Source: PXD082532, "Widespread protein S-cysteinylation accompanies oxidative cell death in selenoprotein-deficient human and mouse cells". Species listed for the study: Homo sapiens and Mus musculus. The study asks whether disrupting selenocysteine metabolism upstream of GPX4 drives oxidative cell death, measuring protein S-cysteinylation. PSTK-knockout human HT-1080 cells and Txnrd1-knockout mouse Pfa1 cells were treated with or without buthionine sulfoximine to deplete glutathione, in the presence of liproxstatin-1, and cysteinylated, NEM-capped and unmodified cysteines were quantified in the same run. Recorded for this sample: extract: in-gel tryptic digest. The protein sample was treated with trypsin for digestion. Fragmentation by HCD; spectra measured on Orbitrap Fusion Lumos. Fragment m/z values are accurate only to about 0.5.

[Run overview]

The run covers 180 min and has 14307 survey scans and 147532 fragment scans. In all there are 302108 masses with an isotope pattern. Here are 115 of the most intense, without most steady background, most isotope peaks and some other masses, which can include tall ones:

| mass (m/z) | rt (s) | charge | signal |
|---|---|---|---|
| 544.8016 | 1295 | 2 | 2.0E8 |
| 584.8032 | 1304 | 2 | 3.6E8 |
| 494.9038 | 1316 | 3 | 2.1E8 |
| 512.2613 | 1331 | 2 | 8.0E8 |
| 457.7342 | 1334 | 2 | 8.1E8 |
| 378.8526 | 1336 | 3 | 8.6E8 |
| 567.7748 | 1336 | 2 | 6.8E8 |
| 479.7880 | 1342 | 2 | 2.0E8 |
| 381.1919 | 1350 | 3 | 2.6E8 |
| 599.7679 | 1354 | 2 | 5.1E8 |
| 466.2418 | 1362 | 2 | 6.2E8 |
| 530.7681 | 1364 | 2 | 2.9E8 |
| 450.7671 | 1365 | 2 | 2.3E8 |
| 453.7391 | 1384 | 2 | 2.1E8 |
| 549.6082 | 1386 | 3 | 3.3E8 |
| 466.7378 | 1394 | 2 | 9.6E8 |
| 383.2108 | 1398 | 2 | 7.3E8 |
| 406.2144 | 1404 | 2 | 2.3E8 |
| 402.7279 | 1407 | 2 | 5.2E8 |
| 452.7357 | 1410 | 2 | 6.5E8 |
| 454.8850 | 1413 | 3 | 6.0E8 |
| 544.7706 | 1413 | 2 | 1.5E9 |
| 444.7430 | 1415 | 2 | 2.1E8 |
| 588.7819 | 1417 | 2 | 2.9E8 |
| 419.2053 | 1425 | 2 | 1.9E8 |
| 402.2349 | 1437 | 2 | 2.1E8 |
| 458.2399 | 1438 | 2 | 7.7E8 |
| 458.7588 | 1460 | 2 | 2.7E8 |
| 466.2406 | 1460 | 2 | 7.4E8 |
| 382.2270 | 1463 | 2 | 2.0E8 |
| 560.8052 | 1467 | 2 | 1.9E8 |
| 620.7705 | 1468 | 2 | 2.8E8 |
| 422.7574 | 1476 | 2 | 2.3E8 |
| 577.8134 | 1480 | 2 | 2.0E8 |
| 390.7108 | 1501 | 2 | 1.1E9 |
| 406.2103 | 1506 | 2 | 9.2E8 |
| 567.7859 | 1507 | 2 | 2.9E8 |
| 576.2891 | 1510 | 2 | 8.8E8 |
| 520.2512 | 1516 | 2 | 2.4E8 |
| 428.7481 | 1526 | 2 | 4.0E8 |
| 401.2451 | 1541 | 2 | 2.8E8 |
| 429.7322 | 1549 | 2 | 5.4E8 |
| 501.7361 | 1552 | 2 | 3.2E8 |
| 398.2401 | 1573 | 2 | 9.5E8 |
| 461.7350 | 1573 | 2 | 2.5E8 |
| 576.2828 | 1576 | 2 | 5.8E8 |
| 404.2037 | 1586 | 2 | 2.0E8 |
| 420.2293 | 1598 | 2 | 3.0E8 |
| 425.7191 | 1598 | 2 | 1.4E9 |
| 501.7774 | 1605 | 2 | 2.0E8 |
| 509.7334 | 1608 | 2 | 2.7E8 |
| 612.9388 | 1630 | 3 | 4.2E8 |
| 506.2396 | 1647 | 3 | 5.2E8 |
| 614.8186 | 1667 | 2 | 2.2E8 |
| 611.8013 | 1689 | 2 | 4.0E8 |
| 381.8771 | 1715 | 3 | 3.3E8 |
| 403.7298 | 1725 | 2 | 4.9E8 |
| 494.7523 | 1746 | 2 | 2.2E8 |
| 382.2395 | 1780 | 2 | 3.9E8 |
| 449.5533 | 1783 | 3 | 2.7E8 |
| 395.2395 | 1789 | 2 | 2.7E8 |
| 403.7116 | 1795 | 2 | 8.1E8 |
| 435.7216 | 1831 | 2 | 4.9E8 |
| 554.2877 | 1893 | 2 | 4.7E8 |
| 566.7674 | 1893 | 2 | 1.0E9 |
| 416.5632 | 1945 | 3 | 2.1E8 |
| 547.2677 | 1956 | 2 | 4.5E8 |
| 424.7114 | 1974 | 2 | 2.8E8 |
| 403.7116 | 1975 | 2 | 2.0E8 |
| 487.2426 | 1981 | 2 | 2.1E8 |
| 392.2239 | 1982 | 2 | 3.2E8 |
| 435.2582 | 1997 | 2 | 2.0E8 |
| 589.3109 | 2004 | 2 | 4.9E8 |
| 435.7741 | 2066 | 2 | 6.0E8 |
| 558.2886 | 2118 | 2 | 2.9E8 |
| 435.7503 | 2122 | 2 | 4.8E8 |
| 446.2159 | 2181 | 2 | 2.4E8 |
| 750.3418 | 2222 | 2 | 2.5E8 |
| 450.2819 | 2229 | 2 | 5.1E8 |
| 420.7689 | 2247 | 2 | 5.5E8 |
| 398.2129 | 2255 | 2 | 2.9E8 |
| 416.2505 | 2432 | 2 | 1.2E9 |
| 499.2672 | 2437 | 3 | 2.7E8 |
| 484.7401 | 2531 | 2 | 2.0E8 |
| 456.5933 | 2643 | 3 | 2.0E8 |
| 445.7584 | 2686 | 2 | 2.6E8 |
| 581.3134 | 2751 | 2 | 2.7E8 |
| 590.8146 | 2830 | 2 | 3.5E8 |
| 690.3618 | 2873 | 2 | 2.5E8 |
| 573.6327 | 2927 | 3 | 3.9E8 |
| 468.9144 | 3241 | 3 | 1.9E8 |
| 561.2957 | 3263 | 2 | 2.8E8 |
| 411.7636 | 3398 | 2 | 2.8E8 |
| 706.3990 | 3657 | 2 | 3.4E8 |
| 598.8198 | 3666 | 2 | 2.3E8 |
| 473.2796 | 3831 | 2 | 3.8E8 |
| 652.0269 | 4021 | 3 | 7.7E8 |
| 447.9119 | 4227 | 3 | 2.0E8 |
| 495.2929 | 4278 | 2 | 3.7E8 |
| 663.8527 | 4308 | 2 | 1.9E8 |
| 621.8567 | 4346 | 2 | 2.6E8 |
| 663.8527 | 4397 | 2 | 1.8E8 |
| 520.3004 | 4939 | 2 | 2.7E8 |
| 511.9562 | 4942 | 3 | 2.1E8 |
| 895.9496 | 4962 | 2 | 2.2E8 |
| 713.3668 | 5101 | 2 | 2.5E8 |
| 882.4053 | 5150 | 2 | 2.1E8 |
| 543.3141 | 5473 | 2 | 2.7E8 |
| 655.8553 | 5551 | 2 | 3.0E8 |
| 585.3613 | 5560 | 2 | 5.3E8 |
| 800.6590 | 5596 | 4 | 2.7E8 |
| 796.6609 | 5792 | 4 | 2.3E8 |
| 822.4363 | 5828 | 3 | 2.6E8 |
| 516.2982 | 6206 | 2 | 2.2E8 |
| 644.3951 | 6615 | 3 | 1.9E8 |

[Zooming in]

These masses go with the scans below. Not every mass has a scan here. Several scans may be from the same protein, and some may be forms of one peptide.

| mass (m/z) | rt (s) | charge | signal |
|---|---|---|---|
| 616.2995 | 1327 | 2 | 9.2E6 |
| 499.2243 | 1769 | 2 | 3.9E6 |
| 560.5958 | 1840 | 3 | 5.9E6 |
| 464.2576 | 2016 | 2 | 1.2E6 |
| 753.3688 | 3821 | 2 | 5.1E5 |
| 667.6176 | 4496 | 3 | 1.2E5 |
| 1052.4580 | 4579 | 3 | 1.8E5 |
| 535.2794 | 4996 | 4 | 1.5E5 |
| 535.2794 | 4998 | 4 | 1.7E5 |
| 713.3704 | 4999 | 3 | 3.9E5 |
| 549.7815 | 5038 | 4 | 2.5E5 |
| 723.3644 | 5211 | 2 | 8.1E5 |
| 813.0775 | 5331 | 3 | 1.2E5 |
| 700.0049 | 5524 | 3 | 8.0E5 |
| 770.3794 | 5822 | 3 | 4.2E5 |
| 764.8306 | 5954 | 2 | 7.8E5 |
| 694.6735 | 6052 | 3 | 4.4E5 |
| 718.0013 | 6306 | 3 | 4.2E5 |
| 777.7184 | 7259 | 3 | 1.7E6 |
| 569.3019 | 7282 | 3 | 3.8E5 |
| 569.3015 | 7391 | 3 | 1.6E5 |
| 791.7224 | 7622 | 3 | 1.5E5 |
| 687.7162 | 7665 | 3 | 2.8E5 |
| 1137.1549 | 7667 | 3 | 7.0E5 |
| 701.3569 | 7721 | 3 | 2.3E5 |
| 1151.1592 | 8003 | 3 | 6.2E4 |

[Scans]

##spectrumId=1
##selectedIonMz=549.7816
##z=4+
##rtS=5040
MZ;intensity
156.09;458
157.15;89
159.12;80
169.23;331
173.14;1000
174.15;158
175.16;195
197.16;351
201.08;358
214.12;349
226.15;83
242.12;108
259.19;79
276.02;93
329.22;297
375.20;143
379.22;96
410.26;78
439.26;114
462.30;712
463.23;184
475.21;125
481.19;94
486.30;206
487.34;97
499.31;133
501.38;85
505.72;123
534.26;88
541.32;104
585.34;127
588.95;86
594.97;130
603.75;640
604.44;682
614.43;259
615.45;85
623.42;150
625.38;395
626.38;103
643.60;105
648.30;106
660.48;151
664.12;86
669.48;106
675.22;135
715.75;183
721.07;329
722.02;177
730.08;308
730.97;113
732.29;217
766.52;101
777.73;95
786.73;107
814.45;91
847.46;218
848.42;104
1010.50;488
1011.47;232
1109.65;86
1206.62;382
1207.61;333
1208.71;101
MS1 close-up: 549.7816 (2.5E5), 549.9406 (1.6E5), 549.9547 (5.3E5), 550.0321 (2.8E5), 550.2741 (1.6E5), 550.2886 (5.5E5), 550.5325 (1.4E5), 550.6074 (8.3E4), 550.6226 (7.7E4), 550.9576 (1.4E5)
Candidate peptides:
* (+42.01)-WSVHIAM(+15.99)HPQVNIYSVTR	more likely than not, 70%
* another sequence or form	less likely, 30%
From: Fascin (FSCN1, Q16658, Homo sapiens), if the peptide is right
Fragment annotation: 175.16 is y1 | 276.02 is y2 | 375.20 is y3 | 462.30 is y4 | 625.38 is y5 | 588.95 is y10++ | 766.52 is y13++ | 594.97 is y15+++ | 623.42 is b10++ | 730.08 is b12++ | 786.73 is b13++ | 259.19 is y2-NH3 | 534.26 is b4-H2O | 614.43 is b10-H2O++ | 721.07 is b12-H2O++ | 201.08 is a1 | 159.12 is imm W | 463.23 is y4 iso1 | 626.38 is y5 iso1

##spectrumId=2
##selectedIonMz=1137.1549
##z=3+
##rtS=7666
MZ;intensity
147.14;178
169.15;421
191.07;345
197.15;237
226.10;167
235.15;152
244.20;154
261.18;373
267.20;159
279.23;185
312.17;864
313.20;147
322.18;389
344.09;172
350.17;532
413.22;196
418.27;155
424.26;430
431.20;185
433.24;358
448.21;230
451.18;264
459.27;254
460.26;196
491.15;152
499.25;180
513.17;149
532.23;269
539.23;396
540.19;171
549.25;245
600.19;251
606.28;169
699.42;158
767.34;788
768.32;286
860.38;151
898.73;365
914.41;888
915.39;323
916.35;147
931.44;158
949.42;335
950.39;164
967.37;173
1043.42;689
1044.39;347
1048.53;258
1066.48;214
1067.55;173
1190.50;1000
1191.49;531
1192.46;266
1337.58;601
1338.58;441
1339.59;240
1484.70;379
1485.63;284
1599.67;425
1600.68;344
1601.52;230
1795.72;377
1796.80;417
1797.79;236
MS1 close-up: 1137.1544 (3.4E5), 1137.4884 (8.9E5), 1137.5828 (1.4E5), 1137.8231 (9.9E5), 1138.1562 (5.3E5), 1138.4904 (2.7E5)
Candidate peptides:
* YWTVGSDSAVTSSGDTPVDFFFEFC(+125.05)DYNK	almost certain, 99%
From: Fascin (FSCN1, Q16658, Homo sapiens)
Fragment annotation: 147.14 is y1 | 261.18 is y2 | 424.26 is y3 | 539.23 is y4 | 767.34 is y5 | 914.41 is y6 | 1043.42 is y7 | 1190.50 is y8 | 1337.58 is y9 | 1484.70 is y10 | 1599.67 is y11 | 1795.72 is y13 | 350.17 is b2 | 451.18 is b3 | 226.10 is b3++ | 967.37 is b9 | 1066.48 is b10 | 244.20 is y2-NH3 | 433.24 is b3-H2O | 532.23 is b4-H2O | 1048.53 is b10-H2O | 322.18 is a2 | 540.19 is y4 iso1 | 768.32 is y5 iso1 | 915.39 is y6 iso1 | 1044.39 is y7 iso1 | 1067.55 is b10 iso1 | 1191.49 is y8 iso1 | 1338.58 is y9 iso1 | 1485.63 is y10 iso1 | 1600.68 is y11 iso1 | 1796.80 is y13 iso1

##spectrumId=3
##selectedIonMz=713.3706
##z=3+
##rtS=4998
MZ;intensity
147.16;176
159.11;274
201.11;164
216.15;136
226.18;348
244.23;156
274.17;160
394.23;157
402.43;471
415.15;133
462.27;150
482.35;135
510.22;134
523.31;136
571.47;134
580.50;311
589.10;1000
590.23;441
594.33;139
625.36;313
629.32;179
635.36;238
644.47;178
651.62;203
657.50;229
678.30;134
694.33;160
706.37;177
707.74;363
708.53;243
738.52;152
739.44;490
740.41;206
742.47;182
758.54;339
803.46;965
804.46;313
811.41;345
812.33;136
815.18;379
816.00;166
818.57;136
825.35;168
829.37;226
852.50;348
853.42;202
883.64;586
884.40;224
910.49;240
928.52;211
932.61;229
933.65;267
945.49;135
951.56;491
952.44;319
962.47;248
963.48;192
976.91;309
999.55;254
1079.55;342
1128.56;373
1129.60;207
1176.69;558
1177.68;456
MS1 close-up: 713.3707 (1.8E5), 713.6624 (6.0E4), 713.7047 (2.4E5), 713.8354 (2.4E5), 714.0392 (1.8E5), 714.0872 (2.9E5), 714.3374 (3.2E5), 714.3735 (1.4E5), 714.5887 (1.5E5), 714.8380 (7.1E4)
Candidate peptides:
* WSVHIAMHPQVNIYSVTR	almost certain, 99%
From: Fascin (FSCN1, Q16658, Homo sapiens)
Fragment annotation: 462.27 is y4 | 625.36 is y5 | 738.52 is y6 | 852.50 is y7 | 951.56 is y8 | 1079.55 is y9 | 1176.69 is y10 | 589.10 is y10++ | 657.50 is y11++ | 758.54 is y13++ | 815.18 is y14++ | 883.64 is y15++ | 976.91 is y17++ | 651.62 is y17+++ | 274.17 is b2 | 510.22 is b4 | 694.33 is b6 | 825.35 is b7 | 962.47 is b8 | 594.33 is b10++ | 707.74 is parent-H2O+++ | 159.11 is imm W | 853.42 is y7 iso1 | 952.44 is y8 iso1 | 963.48 is b8 iso1 | 1177.68 is y10 iso1

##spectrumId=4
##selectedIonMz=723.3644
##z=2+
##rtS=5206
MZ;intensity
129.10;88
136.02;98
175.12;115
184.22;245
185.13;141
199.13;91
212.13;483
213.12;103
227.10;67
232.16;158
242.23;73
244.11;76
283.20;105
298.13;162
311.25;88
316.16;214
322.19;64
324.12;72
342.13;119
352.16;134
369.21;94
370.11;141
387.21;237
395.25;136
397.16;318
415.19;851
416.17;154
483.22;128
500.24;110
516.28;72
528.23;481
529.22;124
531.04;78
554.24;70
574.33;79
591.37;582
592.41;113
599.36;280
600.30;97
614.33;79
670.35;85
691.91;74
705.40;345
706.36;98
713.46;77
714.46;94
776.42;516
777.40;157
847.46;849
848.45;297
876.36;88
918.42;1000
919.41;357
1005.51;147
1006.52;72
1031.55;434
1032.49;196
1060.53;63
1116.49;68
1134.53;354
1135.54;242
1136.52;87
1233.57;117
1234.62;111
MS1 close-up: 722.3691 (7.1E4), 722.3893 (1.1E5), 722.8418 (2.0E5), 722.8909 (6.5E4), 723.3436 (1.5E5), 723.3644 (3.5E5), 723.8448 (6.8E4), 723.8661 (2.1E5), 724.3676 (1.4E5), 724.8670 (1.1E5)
Candidate peptides:
* C(+125.05)SVLAAANPVYGR	almost certain, 99%
From: DNA replication licensing factor MCM3 (MCM3, P25205, Homo sapiens)
Fragment annotation: 175.12 is y1 | 232.16 is y2 | 395.25 is y3 | 591.37 is y5 | 705.40 is y6 | 776.42 is y7 | 847.46 is y8 | 918.42 is y9 | 1031.55 is y10 | 516.28 is y10++ | 316.16 is b2 | 415.19 is b3 | 528.23 is b4 | 599.36 is b5 | 670.35 is b6 | 574.33 is y5-NH3 | 298.13 is b2-H2O | 397.16 is b3-H2O | 387.21 is a3 | 500.24 is a4 | 713.46 is a7 | 714.46 is parent-H2O++ | 136.02 is imm Y | 416.17 is b3 iso1 | 529.22 is b4 iso1 | 592.41 is y5 iso1 | 600.30 is b5 iso1 | 706.36 is y6 iso1 | 777.40 is y7 iso1 | 848.45 is y8 iso1 | 919.41 is y9 iso1 | 1032.49 is y10 iso1

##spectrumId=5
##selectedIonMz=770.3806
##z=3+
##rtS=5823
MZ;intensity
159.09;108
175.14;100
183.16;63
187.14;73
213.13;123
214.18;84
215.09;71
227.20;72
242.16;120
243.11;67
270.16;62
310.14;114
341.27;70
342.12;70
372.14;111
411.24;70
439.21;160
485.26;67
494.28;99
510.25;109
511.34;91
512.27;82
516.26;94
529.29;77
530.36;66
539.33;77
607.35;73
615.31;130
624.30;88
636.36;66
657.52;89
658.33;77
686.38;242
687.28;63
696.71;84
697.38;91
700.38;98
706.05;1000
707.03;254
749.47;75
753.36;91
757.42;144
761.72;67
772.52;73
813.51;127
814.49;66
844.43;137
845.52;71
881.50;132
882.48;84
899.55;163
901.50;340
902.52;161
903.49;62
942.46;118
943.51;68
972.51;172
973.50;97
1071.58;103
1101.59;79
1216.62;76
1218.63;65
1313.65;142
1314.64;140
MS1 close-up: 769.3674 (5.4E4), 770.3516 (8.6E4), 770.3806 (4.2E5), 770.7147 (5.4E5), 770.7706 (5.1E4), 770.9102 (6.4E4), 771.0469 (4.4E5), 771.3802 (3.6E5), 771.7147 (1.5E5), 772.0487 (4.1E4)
Candidate peptides:
* QIWTLEQPPDEAGSAAVC(+125.05)LR	almost certain, 99%
From: Fascin (FSCN1, Q16658, Homo sapiens)
Fragment annotation: 175.14 is y1 | 516.26 is y3 | 615.31 is y4 | 686.38 is y5 | 757.42 is y6 | 844.43 is y7 | 901.50 is y8 | 972.51 is y9 | 1101.59 is y10 | 1216.62 is y11 | 1313.65 is y12 | 657.52 is y12++ | 706.05 is y13++ | 242.16 is b2 | 529.29 is b4 | 899.55 is b7 | 270.16 is y2-H2O | 411.24 is b3-NH3 | 624.30 is b5-H2O | 753.36 is b6-H2O | 881.50 is b7-H2O | 159.09 is imm W | 687.28 is y5 iso1 | 845.52 is y7 iso1 | 902.52 is y8 iso1 | 973.50 is y9 iso1 | 1314.64 is y12 iso1

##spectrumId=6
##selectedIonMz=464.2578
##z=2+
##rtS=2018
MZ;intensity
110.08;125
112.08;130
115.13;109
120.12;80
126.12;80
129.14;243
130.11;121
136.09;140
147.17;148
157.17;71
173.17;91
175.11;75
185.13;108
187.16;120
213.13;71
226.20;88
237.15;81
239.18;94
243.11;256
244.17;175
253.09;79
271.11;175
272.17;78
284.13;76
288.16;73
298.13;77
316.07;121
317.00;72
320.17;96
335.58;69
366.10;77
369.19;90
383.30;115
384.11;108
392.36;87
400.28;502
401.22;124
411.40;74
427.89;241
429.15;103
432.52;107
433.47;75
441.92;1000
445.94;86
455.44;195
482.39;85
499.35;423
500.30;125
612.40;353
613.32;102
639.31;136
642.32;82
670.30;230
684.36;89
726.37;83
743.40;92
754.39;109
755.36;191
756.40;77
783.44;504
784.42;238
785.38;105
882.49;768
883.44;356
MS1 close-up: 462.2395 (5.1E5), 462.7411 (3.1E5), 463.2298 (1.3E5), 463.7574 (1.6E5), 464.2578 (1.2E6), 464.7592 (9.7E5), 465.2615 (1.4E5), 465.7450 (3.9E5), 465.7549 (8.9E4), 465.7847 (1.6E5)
Candidate peptides:
* C(+125.05)SLVRPK	almost certain, 98%
From: DNA replication licensing factor MCM3 (MCM3, P25205, Homo sapiens)
Fragment annotation: 147.17 is y1 | 244.17 is y2 | 400.28 is y3 | 499.35 is y4 | 612.40 is y5 | 316.07 is b2 | 429.15 is b3 | 684.36 is b5 | 129.14 is y1-H2O | 226.20 is y2-H2O | 298.13 is b2-H2O | 288.16 is a2 | 455.44 is parent-H2O++ | 500.30 is y4 iso1 | 613.32 is y5 iso1

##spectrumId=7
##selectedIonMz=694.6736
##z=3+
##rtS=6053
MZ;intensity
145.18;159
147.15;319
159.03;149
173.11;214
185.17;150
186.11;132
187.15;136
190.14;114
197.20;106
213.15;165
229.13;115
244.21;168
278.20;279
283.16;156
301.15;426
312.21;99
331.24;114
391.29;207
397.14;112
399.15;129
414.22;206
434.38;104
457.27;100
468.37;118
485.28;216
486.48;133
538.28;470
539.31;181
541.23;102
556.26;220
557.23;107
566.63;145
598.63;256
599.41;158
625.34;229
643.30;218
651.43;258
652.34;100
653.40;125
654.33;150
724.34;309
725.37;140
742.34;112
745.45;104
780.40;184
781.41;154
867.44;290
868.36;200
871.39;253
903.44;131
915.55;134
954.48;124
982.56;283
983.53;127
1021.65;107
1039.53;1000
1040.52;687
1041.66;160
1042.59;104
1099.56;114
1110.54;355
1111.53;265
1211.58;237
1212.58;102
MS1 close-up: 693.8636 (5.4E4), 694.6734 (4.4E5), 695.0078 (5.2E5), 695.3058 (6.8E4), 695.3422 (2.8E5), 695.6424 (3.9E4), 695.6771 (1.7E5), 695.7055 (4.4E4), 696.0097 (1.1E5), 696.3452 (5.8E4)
Candidate peptides:
* N(+0.98)GQLAASVETAGDSELFLMK	highly likely, 90%
From: Fascin (FSCN1, Q16658, Homo sapiens)
Fragment annotation: 147.15 is y1 | 278.20 is y2 | 391.29 is y3 | 538.28 is y4 | 651.43 is y5 | 780.40 is y6 | 867.44 is y7 | 434.38 is y7++ | 982.56 is y8 | 1039.53 is y9 | 1110.54 is y10 | 1211.58 is y11 | 173.11 is b2 | 301.15 is b3 | 414.22 is b4 | 485.28 is b5 | 556.26 is b6 | 643.30 is b7 | 742.34 is b8 | 871.39 is b9 | 283.16 is b3-H2O | 397.14 is b4-NH3 | 625.34 is b7-H2O | 724.34 is b8-H2O | 954.48 is b10-H2O | 457.27 is a5 | 557.23 is b6 iso1 | 652.34 is y5 iso1 | 868.36 is y7 iso1 | 983.53 is y8 iso1 | 1040.52 is y9 iso1 | 1111.53 is y10 iso1 | 1212.58 is y11 iso1

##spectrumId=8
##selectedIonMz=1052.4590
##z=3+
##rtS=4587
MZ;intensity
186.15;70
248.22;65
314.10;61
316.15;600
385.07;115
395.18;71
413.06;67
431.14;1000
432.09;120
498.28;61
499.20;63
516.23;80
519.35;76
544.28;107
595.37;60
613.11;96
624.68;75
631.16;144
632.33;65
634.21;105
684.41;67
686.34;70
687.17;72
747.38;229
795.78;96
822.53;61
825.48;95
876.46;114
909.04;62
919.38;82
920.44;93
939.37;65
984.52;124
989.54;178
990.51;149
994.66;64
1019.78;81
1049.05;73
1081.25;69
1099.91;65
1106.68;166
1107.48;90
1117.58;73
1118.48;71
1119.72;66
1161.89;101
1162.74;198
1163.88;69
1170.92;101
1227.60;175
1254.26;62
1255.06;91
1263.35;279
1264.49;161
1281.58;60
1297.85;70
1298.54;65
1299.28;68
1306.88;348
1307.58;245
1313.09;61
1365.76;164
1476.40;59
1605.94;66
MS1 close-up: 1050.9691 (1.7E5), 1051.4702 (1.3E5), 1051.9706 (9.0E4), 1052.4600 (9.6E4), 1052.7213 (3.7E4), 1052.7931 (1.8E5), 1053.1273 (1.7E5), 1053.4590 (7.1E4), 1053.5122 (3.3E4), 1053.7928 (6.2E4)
Candidate peptides:
* (-17.03)-QGM(+15.99)DLSANQDEETDQETFQLEIDRDTK	almost certain, 99%
From: Fascin (FSCN1, Q16658, Homo sapiens)
Fragment annotation: 248.22 is y2 | 519.35 is y4 | 634.21 is y5 | 747.38 is y6 | 876.46 is y7 | 989.54 is y8 | 1117.58 is y9 | 1365.76 is y11 | 984.52 is y16++ | 1049.05 is y17++ | 1106.68 is y18++ | 1170.92 is y19++ | 1227.60 is y20++ | 1263.35 is y21++ | 1306.88 is y22++ | 316.15 is b3 | 431.14 is b4 | 544.28 is b5 | 631.16 is b6 | 1019.78 is b18++ | 1254.26 is y21-H2O++ | 413.06 is b4-H2O | 822.53 is b15-H2O++ | 516.23 is a5 | 432.09 is b4 iso1 | 632.33 is b6 iso1

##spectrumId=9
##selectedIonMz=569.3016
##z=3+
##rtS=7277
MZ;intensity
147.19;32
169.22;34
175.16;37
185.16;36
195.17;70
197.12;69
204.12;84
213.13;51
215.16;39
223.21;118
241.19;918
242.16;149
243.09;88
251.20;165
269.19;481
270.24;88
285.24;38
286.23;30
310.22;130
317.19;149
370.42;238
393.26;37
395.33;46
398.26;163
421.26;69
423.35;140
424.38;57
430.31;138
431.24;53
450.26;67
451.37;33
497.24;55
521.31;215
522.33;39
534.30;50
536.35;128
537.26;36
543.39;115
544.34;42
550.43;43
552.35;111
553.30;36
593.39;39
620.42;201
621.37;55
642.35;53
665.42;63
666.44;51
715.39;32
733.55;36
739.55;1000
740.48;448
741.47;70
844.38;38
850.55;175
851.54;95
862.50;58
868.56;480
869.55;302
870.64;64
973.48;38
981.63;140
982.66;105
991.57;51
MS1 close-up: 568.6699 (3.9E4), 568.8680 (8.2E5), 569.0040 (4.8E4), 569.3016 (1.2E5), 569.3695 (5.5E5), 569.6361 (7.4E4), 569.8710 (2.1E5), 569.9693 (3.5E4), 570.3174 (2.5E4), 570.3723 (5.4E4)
Candidate peptides:
* (+42.01)-LLNNAFEELVAFQR	highly likely, 85%
* another sequence or form	less likely, 15%
From: DNA replication licensing factor MCM3 (MCM3, P25205, Homo sapiens)
Fragment annotation: 175.16 is y1 | 450.26 is y3 | 521.31 is y4 | 620.42 is y5 | 733.55 is y6 | 862.50 is y7 | 991.57 is y8 | 269.19 is b2 | 497.24 is b4 | 715.39 is b6 | 844.38 is b7 | 973.48 is b8 | 593.39 is b10++ | 251.20 is b2-H2O | 241.19 is a2 | 522.33 is y4 iso1 | 621.37 is y5 iso1

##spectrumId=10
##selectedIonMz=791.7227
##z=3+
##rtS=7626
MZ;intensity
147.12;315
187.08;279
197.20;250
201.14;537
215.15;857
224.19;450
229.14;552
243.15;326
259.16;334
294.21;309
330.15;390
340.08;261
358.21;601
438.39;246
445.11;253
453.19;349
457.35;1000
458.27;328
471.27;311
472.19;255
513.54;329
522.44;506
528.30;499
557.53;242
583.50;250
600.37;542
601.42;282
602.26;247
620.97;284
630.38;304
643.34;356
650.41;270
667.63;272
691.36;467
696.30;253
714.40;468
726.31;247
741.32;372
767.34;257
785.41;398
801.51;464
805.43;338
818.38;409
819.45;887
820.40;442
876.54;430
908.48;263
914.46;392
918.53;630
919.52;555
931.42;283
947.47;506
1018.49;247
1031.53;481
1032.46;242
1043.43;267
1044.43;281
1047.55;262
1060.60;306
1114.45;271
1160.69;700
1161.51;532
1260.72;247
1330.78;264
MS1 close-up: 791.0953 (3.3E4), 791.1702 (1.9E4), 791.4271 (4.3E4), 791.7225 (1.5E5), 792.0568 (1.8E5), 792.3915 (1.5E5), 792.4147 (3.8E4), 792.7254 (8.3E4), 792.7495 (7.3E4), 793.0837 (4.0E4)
Candidate peptides:
* (+42.01)-TVDLQDAEEAVELVQYAYFK	less likely, 25%
* another sequence or form	more likely than not, 75%
From: DNA replication licensing factor MCM3 (MCM3, P25205, Homo sapiens), if the peptide is right
Fragment annotation: 147.12 is y1 | 294.21 is y2 | 457.35 is y3 | 229.14 is y3++ | 528.30 is y4 | 691.36 is y5 | 819.45 is y6 | 918.53 is y7 | 1031.53 is y8 | 1160.69 is y9 | 630.38 is y10++ | 1330.78 is y11 | 243.15 is b2 | 358.21 is b3 | 471.27 is b4 | 714.40 is b6 | 785.41 is b7 | 914.46 is b8 | 1043.43 is b9 | 1114.45 is b10 | 801.51 is y6-H2O | 696.30 is b6-H2O | 767.34 is b7-H2O | 215.15 is a2 | 330.15 is a3 | 458.27 is y3 iso1 | 820.40 is y6 iso1 | 1032.46 is y8 iso1 | 1161.51 is y9 iso1

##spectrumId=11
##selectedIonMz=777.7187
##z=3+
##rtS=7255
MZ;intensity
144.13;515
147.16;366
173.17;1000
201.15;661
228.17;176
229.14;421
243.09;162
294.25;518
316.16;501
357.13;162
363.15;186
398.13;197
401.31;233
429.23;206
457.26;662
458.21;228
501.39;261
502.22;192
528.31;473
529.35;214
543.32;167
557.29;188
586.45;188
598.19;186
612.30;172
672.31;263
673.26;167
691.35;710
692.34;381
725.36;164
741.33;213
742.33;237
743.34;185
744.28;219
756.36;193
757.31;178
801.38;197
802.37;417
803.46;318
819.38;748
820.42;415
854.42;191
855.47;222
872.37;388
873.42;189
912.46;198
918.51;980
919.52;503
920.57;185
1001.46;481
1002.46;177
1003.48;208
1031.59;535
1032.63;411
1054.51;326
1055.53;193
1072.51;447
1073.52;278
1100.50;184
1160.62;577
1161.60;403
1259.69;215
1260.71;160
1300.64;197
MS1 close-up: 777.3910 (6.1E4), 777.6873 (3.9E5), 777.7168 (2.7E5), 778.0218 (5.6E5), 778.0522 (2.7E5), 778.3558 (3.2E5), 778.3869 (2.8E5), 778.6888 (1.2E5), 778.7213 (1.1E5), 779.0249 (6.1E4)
Candidate peptides:
* TVDLQDAEEAVELVQYAYFK	almost certain, 99%
From: DNA replication licensing factor MCM3 (MCM3, P25205, Homo sapiens)
Fragment annotation: 147.16 is y1 | 294.25 is y2 | 457.26 is y3 | 229.14 is y3++ | 528.31 is y4 | 691.35 is y5 | 819.38 is y6 | 918.51 is y7 | 1031.59 is y8 | 1160.62 is y9 | 1259.69 is y10 | 201.15 is b2 | 316.16 is b3 | 429.23 is b4 | 557.29 is b5 | 672.31 is b6 | 872.37 is b8 | 1001.46 is b9 | 501.39 is b9++ | 1072.51 is b10 | 586.45 is b11++ | 1300.64 is b12 | 801.38 is y6-H2O | 802.37 is y6-NH3 | 725.36 is b7-H2O | 854.42 is b8-H2O | 855.47 is b8-NH3 | 1054.51 is b10-H2O | 173.17 is a2 | 401.31 is a4 | 458.21 is y3 iso1 | 692.34 is y5 iso1 | 820.42 is y6 iso1 | 873.42 is b8 iso1 | 919.52 is y7 iso1 | 1002.46 is b9 iso1 | 1032.63 is y8 iso1 | 1055.53 is b10-H2O iso1 | 1073.52 is b10 iso1 | 1161.60 is y9 iso1 | 1260.71 is y10 iso1

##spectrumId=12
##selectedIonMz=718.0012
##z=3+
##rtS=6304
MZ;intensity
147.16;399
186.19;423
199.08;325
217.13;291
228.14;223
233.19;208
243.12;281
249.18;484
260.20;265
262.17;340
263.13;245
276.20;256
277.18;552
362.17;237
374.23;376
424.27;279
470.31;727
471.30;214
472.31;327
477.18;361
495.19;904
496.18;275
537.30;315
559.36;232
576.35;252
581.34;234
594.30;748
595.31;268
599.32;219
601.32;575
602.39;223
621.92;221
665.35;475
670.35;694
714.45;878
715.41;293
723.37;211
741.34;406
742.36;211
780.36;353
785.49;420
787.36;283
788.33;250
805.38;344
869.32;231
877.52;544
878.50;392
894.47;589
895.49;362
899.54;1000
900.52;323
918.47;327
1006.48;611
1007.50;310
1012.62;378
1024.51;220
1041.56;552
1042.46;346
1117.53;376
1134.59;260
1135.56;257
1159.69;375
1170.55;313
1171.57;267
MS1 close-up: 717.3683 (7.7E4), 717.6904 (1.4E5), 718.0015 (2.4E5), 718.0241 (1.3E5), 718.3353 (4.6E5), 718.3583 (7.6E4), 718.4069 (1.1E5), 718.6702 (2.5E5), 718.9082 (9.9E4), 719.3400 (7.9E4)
Candidate peptides:
* (+42.01)-SSYDVFQLEFNDGAYNIK	highly likely, 85%
* another sequence or form	less likely, 15%
From: Fascin (FSCN1, Q16658, Homo sapiens)
Fragment annotation: 147.16 is y1 | 260.20 is y2 | 374.23 is y3 | 537.30 is y4 | 665.35 is y6 | 780.36 is y7 | 894.47 is y8 | 1041.56 is y9 | 1170.55 is y10 | 217.13 is b2 | 495.19 is b4 | 594.30 is b5 | 741.34 is b6 | 869.32 is b7 | 243.12 is y2-NH3 | 1024.51 is y9-NH3 | 199.08 is b2-H2O | 362.17 is b3-H2O | 477.18 is b4-H2O | 576.35 is b5-H2O | 723.37 is b6-H2O | 496.18 is b4 iso1 | 595.31 is b5 iso1 | 742.36 is b6 iso1 | 895.49 is y8 iso1 | 1042.46 is y9 iso1 | 1171.57 is y10 iso1

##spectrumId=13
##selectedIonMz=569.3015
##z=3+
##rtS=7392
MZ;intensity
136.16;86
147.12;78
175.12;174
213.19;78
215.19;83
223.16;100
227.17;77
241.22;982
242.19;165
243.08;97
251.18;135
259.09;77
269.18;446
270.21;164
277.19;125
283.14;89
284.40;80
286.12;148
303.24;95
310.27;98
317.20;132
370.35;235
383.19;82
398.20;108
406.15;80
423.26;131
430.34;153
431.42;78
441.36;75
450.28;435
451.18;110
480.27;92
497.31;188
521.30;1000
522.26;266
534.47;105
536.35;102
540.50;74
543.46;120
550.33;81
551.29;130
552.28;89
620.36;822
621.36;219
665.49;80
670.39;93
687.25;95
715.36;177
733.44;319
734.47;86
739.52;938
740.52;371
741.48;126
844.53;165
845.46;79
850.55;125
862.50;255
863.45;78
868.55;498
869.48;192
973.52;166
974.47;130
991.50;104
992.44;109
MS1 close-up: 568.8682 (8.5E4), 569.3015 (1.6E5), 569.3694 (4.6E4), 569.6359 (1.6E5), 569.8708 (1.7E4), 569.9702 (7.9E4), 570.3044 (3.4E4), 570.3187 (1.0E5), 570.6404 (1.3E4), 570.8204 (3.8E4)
Candidate peptides:
* (+42.01)-LLNNAFEELVAFQR	about even, 50%
* another sequence or form	about even, 50%
From: DNA replication licensing factor MCM3 (MCM3, P25205, Homo sapiens), if the peptide is right
Fragment annotation: 175.12 is y1 | 303.24 is y2 | 450.28 is y3 | 521.30 is y4 | 620.36 is y5 | 733.44 is y6 | 862.50 is y7 | 991.50 is y8 | 269.18 is b2 | 383.19 is b3 | 497.31 is b4 | 715.36 is b6 | 844.53 is b7 | 973.52 is b8 | 286.12 is y2-NH3 | 251.18 is b2-H2O | 480.27 is b4-NH3 | 550.33 is b5-H2O | 551.29 is b5-NH3 | 241.22 is a2 | 451.18 is y3 iso1 | 522.26 is y4 iso1 | 621.36 is y5 iso1 | 734.47 is y6 iso1 | 863.45 is y7 iso1 | 974.47 is b8 iso1

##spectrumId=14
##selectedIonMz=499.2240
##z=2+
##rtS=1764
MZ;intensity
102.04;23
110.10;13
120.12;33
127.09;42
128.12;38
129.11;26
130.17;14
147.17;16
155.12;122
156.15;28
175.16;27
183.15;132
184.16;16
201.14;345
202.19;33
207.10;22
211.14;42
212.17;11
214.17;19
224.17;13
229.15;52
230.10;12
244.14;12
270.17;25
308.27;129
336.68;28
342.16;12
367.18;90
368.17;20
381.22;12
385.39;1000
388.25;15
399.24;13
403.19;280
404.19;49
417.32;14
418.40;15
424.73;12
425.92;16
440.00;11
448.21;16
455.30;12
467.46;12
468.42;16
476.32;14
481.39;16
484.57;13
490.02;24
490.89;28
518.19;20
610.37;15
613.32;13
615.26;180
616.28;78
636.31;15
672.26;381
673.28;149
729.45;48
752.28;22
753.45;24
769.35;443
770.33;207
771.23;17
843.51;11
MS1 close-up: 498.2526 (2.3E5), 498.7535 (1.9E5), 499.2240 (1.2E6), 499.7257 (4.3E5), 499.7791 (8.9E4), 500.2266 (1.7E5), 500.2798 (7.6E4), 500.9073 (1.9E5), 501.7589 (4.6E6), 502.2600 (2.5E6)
Candidate peptides:
* EVPGPDC(+125.05)R	almost certain, 99%
From: Fascin (FSCN1, Q16658, Homo sapiens)
Fragment annotation: 175.16 is y1 | 403.19 is y2 | 518.19 is y3 | 615.26 is y4 | 672.26 is y5 | 336.68 is y5++ | 769.35 is y6 | 385.39 is y6++ | 229.15 is b2 | 752.28 is y6-NH3 | 211.14 is b2-H2O | 102.04 is a1 | 201.14 is a2 | 308.27 is b3-H2O or y4++ | 404.19 is y2 iso1 | 616.28 is y4 iso1 | 673.28 is y5 iso1 | 770.33 is y6 iso1

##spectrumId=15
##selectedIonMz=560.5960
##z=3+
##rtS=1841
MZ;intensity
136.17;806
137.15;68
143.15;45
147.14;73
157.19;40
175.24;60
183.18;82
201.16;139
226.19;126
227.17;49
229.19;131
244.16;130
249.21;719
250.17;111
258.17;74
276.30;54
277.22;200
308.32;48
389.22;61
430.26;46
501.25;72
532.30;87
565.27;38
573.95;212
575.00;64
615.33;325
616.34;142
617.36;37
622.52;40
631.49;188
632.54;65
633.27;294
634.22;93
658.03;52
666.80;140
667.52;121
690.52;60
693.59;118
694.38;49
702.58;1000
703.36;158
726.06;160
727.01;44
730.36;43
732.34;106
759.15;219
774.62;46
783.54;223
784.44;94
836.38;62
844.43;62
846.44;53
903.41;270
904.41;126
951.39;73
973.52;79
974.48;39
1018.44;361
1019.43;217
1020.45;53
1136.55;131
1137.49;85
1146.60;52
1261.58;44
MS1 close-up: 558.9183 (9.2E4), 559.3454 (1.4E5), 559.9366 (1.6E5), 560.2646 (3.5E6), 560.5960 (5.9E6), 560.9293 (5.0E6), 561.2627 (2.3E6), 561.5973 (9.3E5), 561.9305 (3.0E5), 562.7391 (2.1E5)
Candidate peptides:
* YLAADKDGNVTC(+125.05)ER	almost certain, 99%
From: Fascin (FSCN1, Q16658, Homo sapiens)
Fragment annotation: 175.24 is y1 | 532.30 is y3 | 633.27 is y4 | 732.34 is y5 | 846.44 is y6 | 903.41 is y7 | 1018.44 is y8 | 1146.60 is y9 | 573.95 is y9++ | 1261.58 is y10 | 631.49 is y10++ | 666.80 is y11++ | 702.58 is y12++ | 759.15 is y13++ | 277.22 is b2 | 389.22 is b7++ | 157.19 is y1-H2O | 615.33 is y4-H2O | 693.59 is y12-H2O++ | 249.21 is a2 | 136.17 is imm Y | 616.34 is y4-H2O iso1 | 634.22 is y4 iso1 | 904.41 is y7 iso1 | 1019.43 is y8 iso1

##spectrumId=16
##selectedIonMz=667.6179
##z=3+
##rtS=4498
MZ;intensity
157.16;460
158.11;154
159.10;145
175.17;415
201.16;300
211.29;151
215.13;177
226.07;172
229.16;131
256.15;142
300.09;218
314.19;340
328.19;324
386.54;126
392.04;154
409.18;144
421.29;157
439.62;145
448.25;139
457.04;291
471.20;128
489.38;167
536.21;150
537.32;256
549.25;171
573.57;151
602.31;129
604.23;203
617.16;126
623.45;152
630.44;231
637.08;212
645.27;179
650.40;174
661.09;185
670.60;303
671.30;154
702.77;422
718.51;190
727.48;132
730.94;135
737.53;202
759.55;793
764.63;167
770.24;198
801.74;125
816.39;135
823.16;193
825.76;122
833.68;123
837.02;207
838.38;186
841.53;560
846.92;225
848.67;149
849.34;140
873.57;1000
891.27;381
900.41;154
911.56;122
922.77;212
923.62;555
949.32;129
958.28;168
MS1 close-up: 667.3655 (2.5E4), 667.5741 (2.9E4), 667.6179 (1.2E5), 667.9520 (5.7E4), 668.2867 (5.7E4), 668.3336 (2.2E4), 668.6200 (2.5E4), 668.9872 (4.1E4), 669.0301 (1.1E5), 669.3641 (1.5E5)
Candidate peptides:
* GVVC(+125.05)IDEFDKM(+15.99)SDMDR	almost certain, 99%
From: DNA replication licensing factor MCM3 (MCM3, P25205, Homo sapiens)
Fragment annotation: 175.17 is y1 | 421.29 is y3 | 211.29 is y3++ | 536.21 is y4 | 623.45 is y5 | 770.24 is y6 | 645.27 is y10++ | 702.77 is y11++ | 759.55 is y12++ | 873.57 is y13++ | 157.16 is b2 | 256.15 is b3 | 841.53 is b7

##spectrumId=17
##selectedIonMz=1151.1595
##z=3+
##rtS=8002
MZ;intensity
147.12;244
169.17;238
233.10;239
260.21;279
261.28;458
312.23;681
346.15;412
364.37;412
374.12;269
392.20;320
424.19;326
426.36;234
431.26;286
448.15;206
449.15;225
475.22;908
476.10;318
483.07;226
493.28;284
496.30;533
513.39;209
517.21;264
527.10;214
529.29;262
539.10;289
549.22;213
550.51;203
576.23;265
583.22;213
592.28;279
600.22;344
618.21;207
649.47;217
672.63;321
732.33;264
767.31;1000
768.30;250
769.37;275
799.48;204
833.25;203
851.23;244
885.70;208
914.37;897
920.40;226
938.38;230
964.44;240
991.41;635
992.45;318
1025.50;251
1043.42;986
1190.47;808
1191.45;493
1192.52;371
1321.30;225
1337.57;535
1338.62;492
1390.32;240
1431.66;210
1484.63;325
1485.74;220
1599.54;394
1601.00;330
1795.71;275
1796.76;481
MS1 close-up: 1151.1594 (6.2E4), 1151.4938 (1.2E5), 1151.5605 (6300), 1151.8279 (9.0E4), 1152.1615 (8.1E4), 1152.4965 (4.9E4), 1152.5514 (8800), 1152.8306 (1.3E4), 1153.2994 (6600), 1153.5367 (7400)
Relative to scan 2, this peptide measures about 42.01 Da heavier. The peaks in common include scan 2's y5, y6, y7, y8, y9, y10, y11 and y13. Shifted by that mass: scan 2's b2 to 392.20, b3 to 493.28.
Candidate peptides:
* (+42.01)-YWTVGSDSAVTSSGDTPVDFFFEFC(+125.05)DYNK	more likely than not, 80%
* another sequence or form	less likely, 20%
From: Fascin (FSCN1, Q16658, Homo sapiens), if the peptide is right
Fragment annotation: 147.12 is y1 | 261.28 is y2 | 424.19 is y3 | 539.10 is y4 | 767.31 is y5 | 914.37 is y6 | 1043.42 is y7 | 1190.47 is y8 | 1337.57 is y9 | 1484.63 is y10 | 1599.54 is y11 | 1795.71 is y13 | 392.20 is b2 | 493.28 is b3 | 592.28 is b4 | 851.23 is b7 | 426.36 is b7++ | 938.38 is b8 | 1025.50 is y7-H2O | 374.12 is b2-H2O | 475.22 is b3-H2O | 920.40 is b8-H2O | 991.41 is b9-H2O | 769.37 is b15-H2O++ | 476.10 is b3-H2O iso1 | 768.30 is y5 iso1 | 992.45 is b9-H2O iso1 | 1191.45 is y8 iso1 | 1338.62 is y9 iso1 | 1485.74 is y10 iso1

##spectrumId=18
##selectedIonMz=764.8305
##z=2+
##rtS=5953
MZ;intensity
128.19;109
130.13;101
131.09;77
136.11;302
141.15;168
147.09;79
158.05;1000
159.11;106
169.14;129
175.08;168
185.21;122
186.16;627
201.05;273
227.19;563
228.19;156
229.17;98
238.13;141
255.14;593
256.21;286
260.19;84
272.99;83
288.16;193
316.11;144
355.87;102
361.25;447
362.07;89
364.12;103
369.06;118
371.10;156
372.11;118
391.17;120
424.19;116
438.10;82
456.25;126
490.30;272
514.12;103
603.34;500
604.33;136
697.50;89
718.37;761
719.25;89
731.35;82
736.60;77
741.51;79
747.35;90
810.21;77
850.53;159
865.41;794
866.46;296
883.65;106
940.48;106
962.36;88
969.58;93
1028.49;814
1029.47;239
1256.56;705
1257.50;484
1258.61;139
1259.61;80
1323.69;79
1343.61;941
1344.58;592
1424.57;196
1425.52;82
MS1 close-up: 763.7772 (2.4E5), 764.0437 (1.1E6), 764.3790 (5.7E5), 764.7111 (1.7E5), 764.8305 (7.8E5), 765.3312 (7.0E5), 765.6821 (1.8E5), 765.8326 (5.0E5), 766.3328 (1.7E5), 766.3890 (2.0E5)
Candidate peptides:
* NASC(+125.05)YFDIEWR	almost certain, 99%
From: Fascin (FSCN1, Q16658, Homo sapiens)
Fragment annotation: 175.08 is y1 | 361.25 is y2 | 490.30 is y3 | 603.34 is y4 | 718.37 is y5 | 865.41 is y6 | 1028.49 is y7 | 1256.56 is y8 | 1343.61 is y9 | 186.16 is b2 | 169.14 is b2-NH3 | 255.14 is b3-H2O | 158.05 is a2 | 136.11 is imm Y | 159.11 is imm W | 362.07 is y2 iso1 | 604.33 is y4 iso1 | 719.25 is y5 iso1 | 866.46 is y6 iso1 | 1029.47 is y7 iso1 | 1257.50 is y8 iso1 | 1344.58 is y9 iso1

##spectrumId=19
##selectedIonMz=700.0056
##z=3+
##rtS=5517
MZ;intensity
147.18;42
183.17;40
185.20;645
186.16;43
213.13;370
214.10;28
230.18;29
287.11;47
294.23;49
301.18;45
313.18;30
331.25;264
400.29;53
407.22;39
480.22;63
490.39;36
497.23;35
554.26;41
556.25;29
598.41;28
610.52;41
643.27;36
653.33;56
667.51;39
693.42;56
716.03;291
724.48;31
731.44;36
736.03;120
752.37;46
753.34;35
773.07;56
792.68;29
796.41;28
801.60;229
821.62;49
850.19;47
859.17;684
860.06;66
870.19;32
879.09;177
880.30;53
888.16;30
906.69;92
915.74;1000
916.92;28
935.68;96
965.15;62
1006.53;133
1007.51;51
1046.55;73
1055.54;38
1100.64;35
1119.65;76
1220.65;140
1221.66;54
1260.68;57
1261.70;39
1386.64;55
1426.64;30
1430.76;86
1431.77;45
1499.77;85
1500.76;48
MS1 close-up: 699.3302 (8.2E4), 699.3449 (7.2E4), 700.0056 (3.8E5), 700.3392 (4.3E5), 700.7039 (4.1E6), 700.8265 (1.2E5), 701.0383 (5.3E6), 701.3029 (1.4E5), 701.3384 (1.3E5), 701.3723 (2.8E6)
Against scan 7, this peptide measures about 16.00 Da heavier. Shared peaks include that scan's b3, b6, b7 and y1. Moved by the same mass: that scan's y2 to 294.23, y3 to 407.22, y4 to 554.26, y5 to 667.51, y6 to 796.41.
Candidate peptides:
* N(+0.98)GQLAASVETAGDSELFLM(+15.99)K	highly likely, 85%
* another sequence or form	less likely, 15%
From: Fascin (FSCN1, Q16658, Homo sapiens)
Fragment annotation: 147.18 is y1 | 294.23 is y2 | 407.22 is y3 | 554.26 is y4 | 667.51 is y5 | 796.41 is y6 | 1055.54 is y9 | 301.18 is b3 | 556.25 is b6 | 643.27 is b7 | 1100.64 is b12 | 716.03 is b15++ | 773.07 is b16++

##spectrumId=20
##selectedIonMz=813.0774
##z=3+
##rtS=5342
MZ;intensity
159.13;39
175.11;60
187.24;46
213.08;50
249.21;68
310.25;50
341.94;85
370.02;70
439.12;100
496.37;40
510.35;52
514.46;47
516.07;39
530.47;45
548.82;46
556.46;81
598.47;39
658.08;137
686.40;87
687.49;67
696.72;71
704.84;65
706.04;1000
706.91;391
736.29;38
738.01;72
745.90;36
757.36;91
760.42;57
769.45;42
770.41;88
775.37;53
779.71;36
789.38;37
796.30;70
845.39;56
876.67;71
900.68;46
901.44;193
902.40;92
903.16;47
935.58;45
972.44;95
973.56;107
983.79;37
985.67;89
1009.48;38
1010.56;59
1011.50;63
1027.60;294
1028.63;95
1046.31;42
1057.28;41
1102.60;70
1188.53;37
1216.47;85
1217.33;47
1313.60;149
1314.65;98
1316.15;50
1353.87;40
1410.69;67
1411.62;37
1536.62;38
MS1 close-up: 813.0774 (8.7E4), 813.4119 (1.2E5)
Compared with scan 5, this peptide measures about 128.09 Da heavier. Shared peaks include that scan's y1, y5, y6, y8, y9, y11, y12 and y13++. Moved by the same mass: that scan's b7 to 1027.60 (b8 here).
Candidate peptides:
* KQIWTLEQPPDEAGSAAVC(+125.05)LR	almost certain, 99%
From: Fascin (FSCN1, Q16658, Homo sapiens)
Fragment annotation: 175.11 is y1 | 686.40 is y5 | 757.36 is y6 | 901.44 is y8 | 972.44 is y9 | 1216.47 is y11 | 1313.60 is y12 | 1410.69 is y13 | 706.04 is y13++ | 556.46 is b4 | 770.41 is b6 | 1027.60 is b8 | 1536.62 is b13 | 1009.48 is b8-H2O | 1010.56 is b8-NH3 | 159.13 is imm W | 902.40 is y8 iso1 | 1028.63 is b8 iso1 | 1217.33 is y11 iso1 | 1314.65 is y12 iso1 | 1411.62 is y13 iso1

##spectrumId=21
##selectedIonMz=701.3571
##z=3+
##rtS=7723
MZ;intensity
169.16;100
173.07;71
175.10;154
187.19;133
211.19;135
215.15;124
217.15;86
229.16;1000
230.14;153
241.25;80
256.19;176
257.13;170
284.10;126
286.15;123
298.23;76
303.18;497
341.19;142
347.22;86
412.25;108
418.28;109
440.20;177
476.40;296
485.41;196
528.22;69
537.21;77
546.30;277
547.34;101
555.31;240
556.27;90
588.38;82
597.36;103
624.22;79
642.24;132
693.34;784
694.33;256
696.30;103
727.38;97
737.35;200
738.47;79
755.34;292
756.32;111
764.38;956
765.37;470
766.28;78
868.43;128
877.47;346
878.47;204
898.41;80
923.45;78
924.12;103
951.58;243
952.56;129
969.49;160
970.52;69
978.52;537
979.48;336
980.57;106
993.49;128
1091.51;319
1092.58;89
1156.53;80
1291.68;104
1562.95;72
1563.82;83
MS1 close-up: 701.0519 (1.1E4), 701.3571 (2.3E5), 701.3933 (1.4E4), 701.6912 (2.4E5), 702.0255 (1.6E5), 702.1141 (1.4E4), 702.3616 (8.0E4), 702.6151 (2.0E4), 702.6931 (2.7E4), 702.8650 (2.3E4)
Candidate peptides:
* (+42.01)-DVPWGVDSLITLAFQDQR	more likely than not, 65%
* another sequence or form	less likely, 35%
From: Fascin (FSCN1, Q16658, Homo sapiens), if the peptide is right
Fragment annotation: 175.10 is y1 | 303.18 is y2 | 418.28 is y3 | 546.30 is y4 | 693.34 is y5 | 347.22 is y5++ | 764.38 is y6 | 877.47 is y7 | 978.52 is y8 | 1091.51 is y9 | 1291.68 is y11 | 1562.95 is y14 | 923.45 is y16++ | 597.36 is b5 | 696.30 is b6 | 898.41 is b8 | 286.15 is y2-NH3 | 528.22 is y4-H2O | 537.21 is y9-H2O++ | 993.49 is b9-H2O | 229.16 is a2 | 547.34 is y4 iso1 | 694.33 is y5 iso1 | 765.37 is y6 iso1 | 878.47 is y7 iso1 | 979.48 is y8 iso1 | 1092.58 is y9 iso1 | 1563.82 is y14 iso1

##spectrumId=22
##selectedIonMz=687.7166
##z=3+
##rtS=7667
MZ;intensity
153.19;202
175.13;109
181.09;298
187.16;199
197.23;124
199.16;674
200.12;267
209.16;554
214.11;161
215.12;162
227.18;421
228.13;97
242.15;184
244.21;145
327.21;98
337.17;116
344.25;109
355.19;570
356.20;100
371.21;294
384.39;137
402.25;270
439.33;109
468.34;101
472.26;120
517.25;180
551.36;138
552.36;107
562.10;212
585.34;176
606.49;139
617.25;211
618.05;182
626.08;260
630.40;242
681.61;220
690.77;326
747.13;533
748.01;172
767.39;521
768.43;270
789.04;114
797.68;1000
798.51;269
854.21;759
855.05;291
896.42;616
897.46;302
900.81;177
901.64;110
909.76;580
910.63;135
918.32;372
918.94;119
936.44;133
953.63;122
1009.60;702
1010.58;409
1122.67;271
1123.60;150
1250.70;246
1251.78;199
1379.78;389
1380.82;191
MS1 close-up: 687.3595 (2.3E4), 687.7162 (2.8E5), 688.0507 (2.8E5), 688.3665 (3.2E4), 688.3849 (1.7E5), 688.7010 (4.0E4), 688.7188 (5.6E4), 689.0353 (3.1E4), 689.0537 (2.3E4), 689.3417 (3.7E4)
Candidate peptides:
* (+42.01)-LAQLTLEQILEHLDNLR	more likely than not, 75%
* another sequence or form	less likely, 25%
From: Integrator complex subunit 3 (INTS3, Q68E01, Homo sapiens), if the peptide is right
Fragment annotation: 175.13 is y1 | 402.25 is y3 | 517.25 is y4 | 630.40 is y5 | 767.39 is y6 | 896.42 is y7 | 1009.60 is y8 | 1122.67 is y9 | 562.10 is y9++ | 1250.70 is y10 | 626.08 is y10++ | 1379.78 is y11 | 690.77 is y11++ | 747.13 is y12++ | 797.68 is y13++ | 854.21 is y14++ | 918.32 is y15++ | 953.63 is y16++ | 227.18 is b2 | 355.19 is b3 | 468.34 is b4 | 209.16 is b2-H2O | 551.36 is b5-H2O | 199.16 is a2 | 327.21 is a3 | 337.17 is b3-H2O or y8+++ | 356.20 is b3 iso1 | 768.43 is y6 iso1 | 897.46 is y7 iso1 | 1010.58 is y8 iso1 | 1123.60 is y9 iso1 | 1251.78 is y10 iso1 | 1380.82 is y11 iso1

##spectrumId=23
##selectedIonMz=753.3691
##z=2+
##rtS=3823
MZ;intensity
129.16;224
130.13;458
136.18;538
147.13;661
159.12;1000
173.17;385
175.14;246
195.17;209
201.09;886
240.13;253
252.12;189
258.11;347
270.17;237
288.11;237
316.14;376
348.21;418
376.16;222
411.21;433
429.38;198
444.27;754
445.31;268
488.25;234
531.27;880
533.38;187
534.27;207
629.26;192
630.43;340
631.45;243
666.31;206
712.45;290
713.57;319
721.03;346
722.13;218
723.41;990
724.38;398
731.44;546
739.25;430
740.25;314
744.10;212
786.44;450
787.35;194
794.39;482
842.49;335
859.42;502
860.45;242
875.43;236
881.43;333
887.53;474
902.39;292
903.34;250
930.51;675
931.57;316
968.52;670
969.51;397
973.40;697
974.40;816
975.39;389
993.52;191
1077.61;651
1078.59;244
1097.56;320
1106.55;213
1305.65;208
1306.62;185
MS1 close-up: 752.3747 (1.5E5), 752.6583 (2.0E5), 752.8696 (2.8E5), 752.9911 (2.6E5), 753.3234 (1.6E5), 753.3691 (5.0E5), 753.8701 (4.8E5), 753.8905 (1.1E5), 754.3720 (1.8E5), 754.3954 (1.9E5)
Candidate peptides:
* LSC(+125.05)FAQTVSPAEK	almost certain, 99%
From: Fascin (FSCN1, Q16658, Homo sapiens)
Fragment annotation: 147.13 is y1 | 444.27 is y4 | 531.27 is y5 | 630.43 is y6 | 316.14 is y6++ | 731.44 is y7 | 859.42 is y8 | 930.51 is y9 | 1077.61 is y10 | 1305.65 is y11 | 201.09 is b2 | 429.38 is b3 | 129.16 is y1-H2O | 411.21 is b3-H2O | 629.26 is b5-H2O | 173.17 is a2 | 445.31 is y4 iso1 | 860.45 is y8 iso1 | 931.57 is y9 iso1 | 1078.59 is y10 iso1 | 1306.62 is y11 iso1

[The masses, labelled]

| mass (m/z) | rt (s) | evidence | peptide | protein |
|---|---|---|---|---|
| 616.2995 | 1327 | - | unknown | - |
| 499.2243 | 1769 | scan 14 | EVPGPDC(+125.05)R | FSCN1 |
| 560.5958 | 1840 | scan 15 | YLAADKDGNVTC(+125.05)ER | FSCN1 |
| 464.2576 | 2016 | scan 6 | C(+125.05)SLVRPK | MCM3 |
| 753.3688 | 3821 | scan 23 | LSC(+125.05)FAQTVSPAEK | FSCN1 |
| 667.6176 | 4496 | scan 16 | GVVC(+125.05)IDEFDKM(+15.99)SDMDR | MCM3 |
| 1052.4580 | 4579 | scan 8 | (-17.03)-QGM(+15.99)DLSANQDEETDQETFQLEIDRDTK | FSCN1 |
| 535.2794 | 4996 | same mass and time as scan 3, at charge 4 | WSVHIAMHPQVNIYSVTR | FSCN1 |
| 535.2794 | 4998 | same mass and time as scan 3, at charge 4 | WSVHIAMHPQVNIYSVTR | FSCN1 |
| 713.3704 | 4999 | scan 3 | WSVHIAMHPQVNIYSVTR | FSCN1 |
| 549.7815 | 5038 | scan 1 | (+42.01)-WSVHIAM(+15.99)HPQVNIYSVTR (uncertain) | FSCN1, if the peptide is right |
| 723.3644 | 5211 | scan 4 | C(+125.05)SVLAAANPVYGR | MCM3 |
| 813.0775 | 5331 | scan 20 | KQIWTLEQPPDEAGSAAVC(+125.05)LR | FSCN1 |
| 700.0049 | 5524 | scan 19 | N(+0.98)GQLAASVETAGDSELFLM(+15.99)K | FSCN1 |
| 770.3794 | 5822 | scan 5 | QIWTLEQPPDEAGSAAVC(+125.05)LR | FSCN1 |
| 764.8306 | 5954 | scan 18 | NASC(+125.05)YFDIEWR | FSCN1 |
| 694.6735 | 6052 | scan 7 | N(+0.98)GQLAASVETAGDSELFLMK | FSCN1 |
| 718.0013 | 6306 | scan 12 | (+42.01)-SSYDVFQLEFNDGAYNIK | FSCN1 |
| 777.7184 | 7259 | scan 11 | TVDLQDAEEAVELVQYAYFK | MCM3 |
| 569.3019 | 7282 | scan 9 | (+42.01)-LLNNAFEELVAFQR | MCM3 |
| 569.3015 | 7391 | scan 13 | (+42.01)-LLNNAFEELVAFQR (only a guess) | MCM3, if the peptide is right |
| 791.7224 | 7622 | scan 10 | (+42.01)-TVDLQDAEEAVELVQYAYFK (only a guess) | MCM3, if the peptide is right |
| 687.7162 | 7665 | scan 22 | (+42.01)-LAQLTLEQILEHLDNLR (uncertain) | INTS3, if the peptide is right |
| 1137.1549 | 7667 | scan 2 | YWTVGSDSAVTSSGDTPVDFFFEFC(+125.05)DYNK | FSCN1 |
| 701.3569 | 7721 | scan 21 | (+42.01)-DVPWGVDSLITLAFQDQR (uncertain) | FSCN1, if the peptide is right |
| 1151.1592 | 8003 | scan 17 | (+42.01)-YWTVGSDSAVTSSGDTPVDFFFEFC(+125.05)DYNK (uncertain) | FSCN1, if the peptide is right |

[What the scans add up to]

- Scans 2, 3, 5, 7, 8, 12, 14, 15, 18, 19, 20 and 23: 11 peptides of Fascin (FSCN1, Q16658, Homo sapiens). These scans cover residues 43-63, 69-90, 119-149, 277-303, 331-341, 360-379, 409-426 and 432-460 of its 493 residues. Scans 1, 17 and 21 may belong here too.
- Scans 4, 6, 9, 11 and 16: 5 peptides of DNA replication licensing factor MCM3 (MCM3, P25205, Homo sapiens). These scans cover residues 65-78, 134-140, 404-419, 446-458 and 636-655 of its 808 residues. Scans 10 and 13 may belong here too.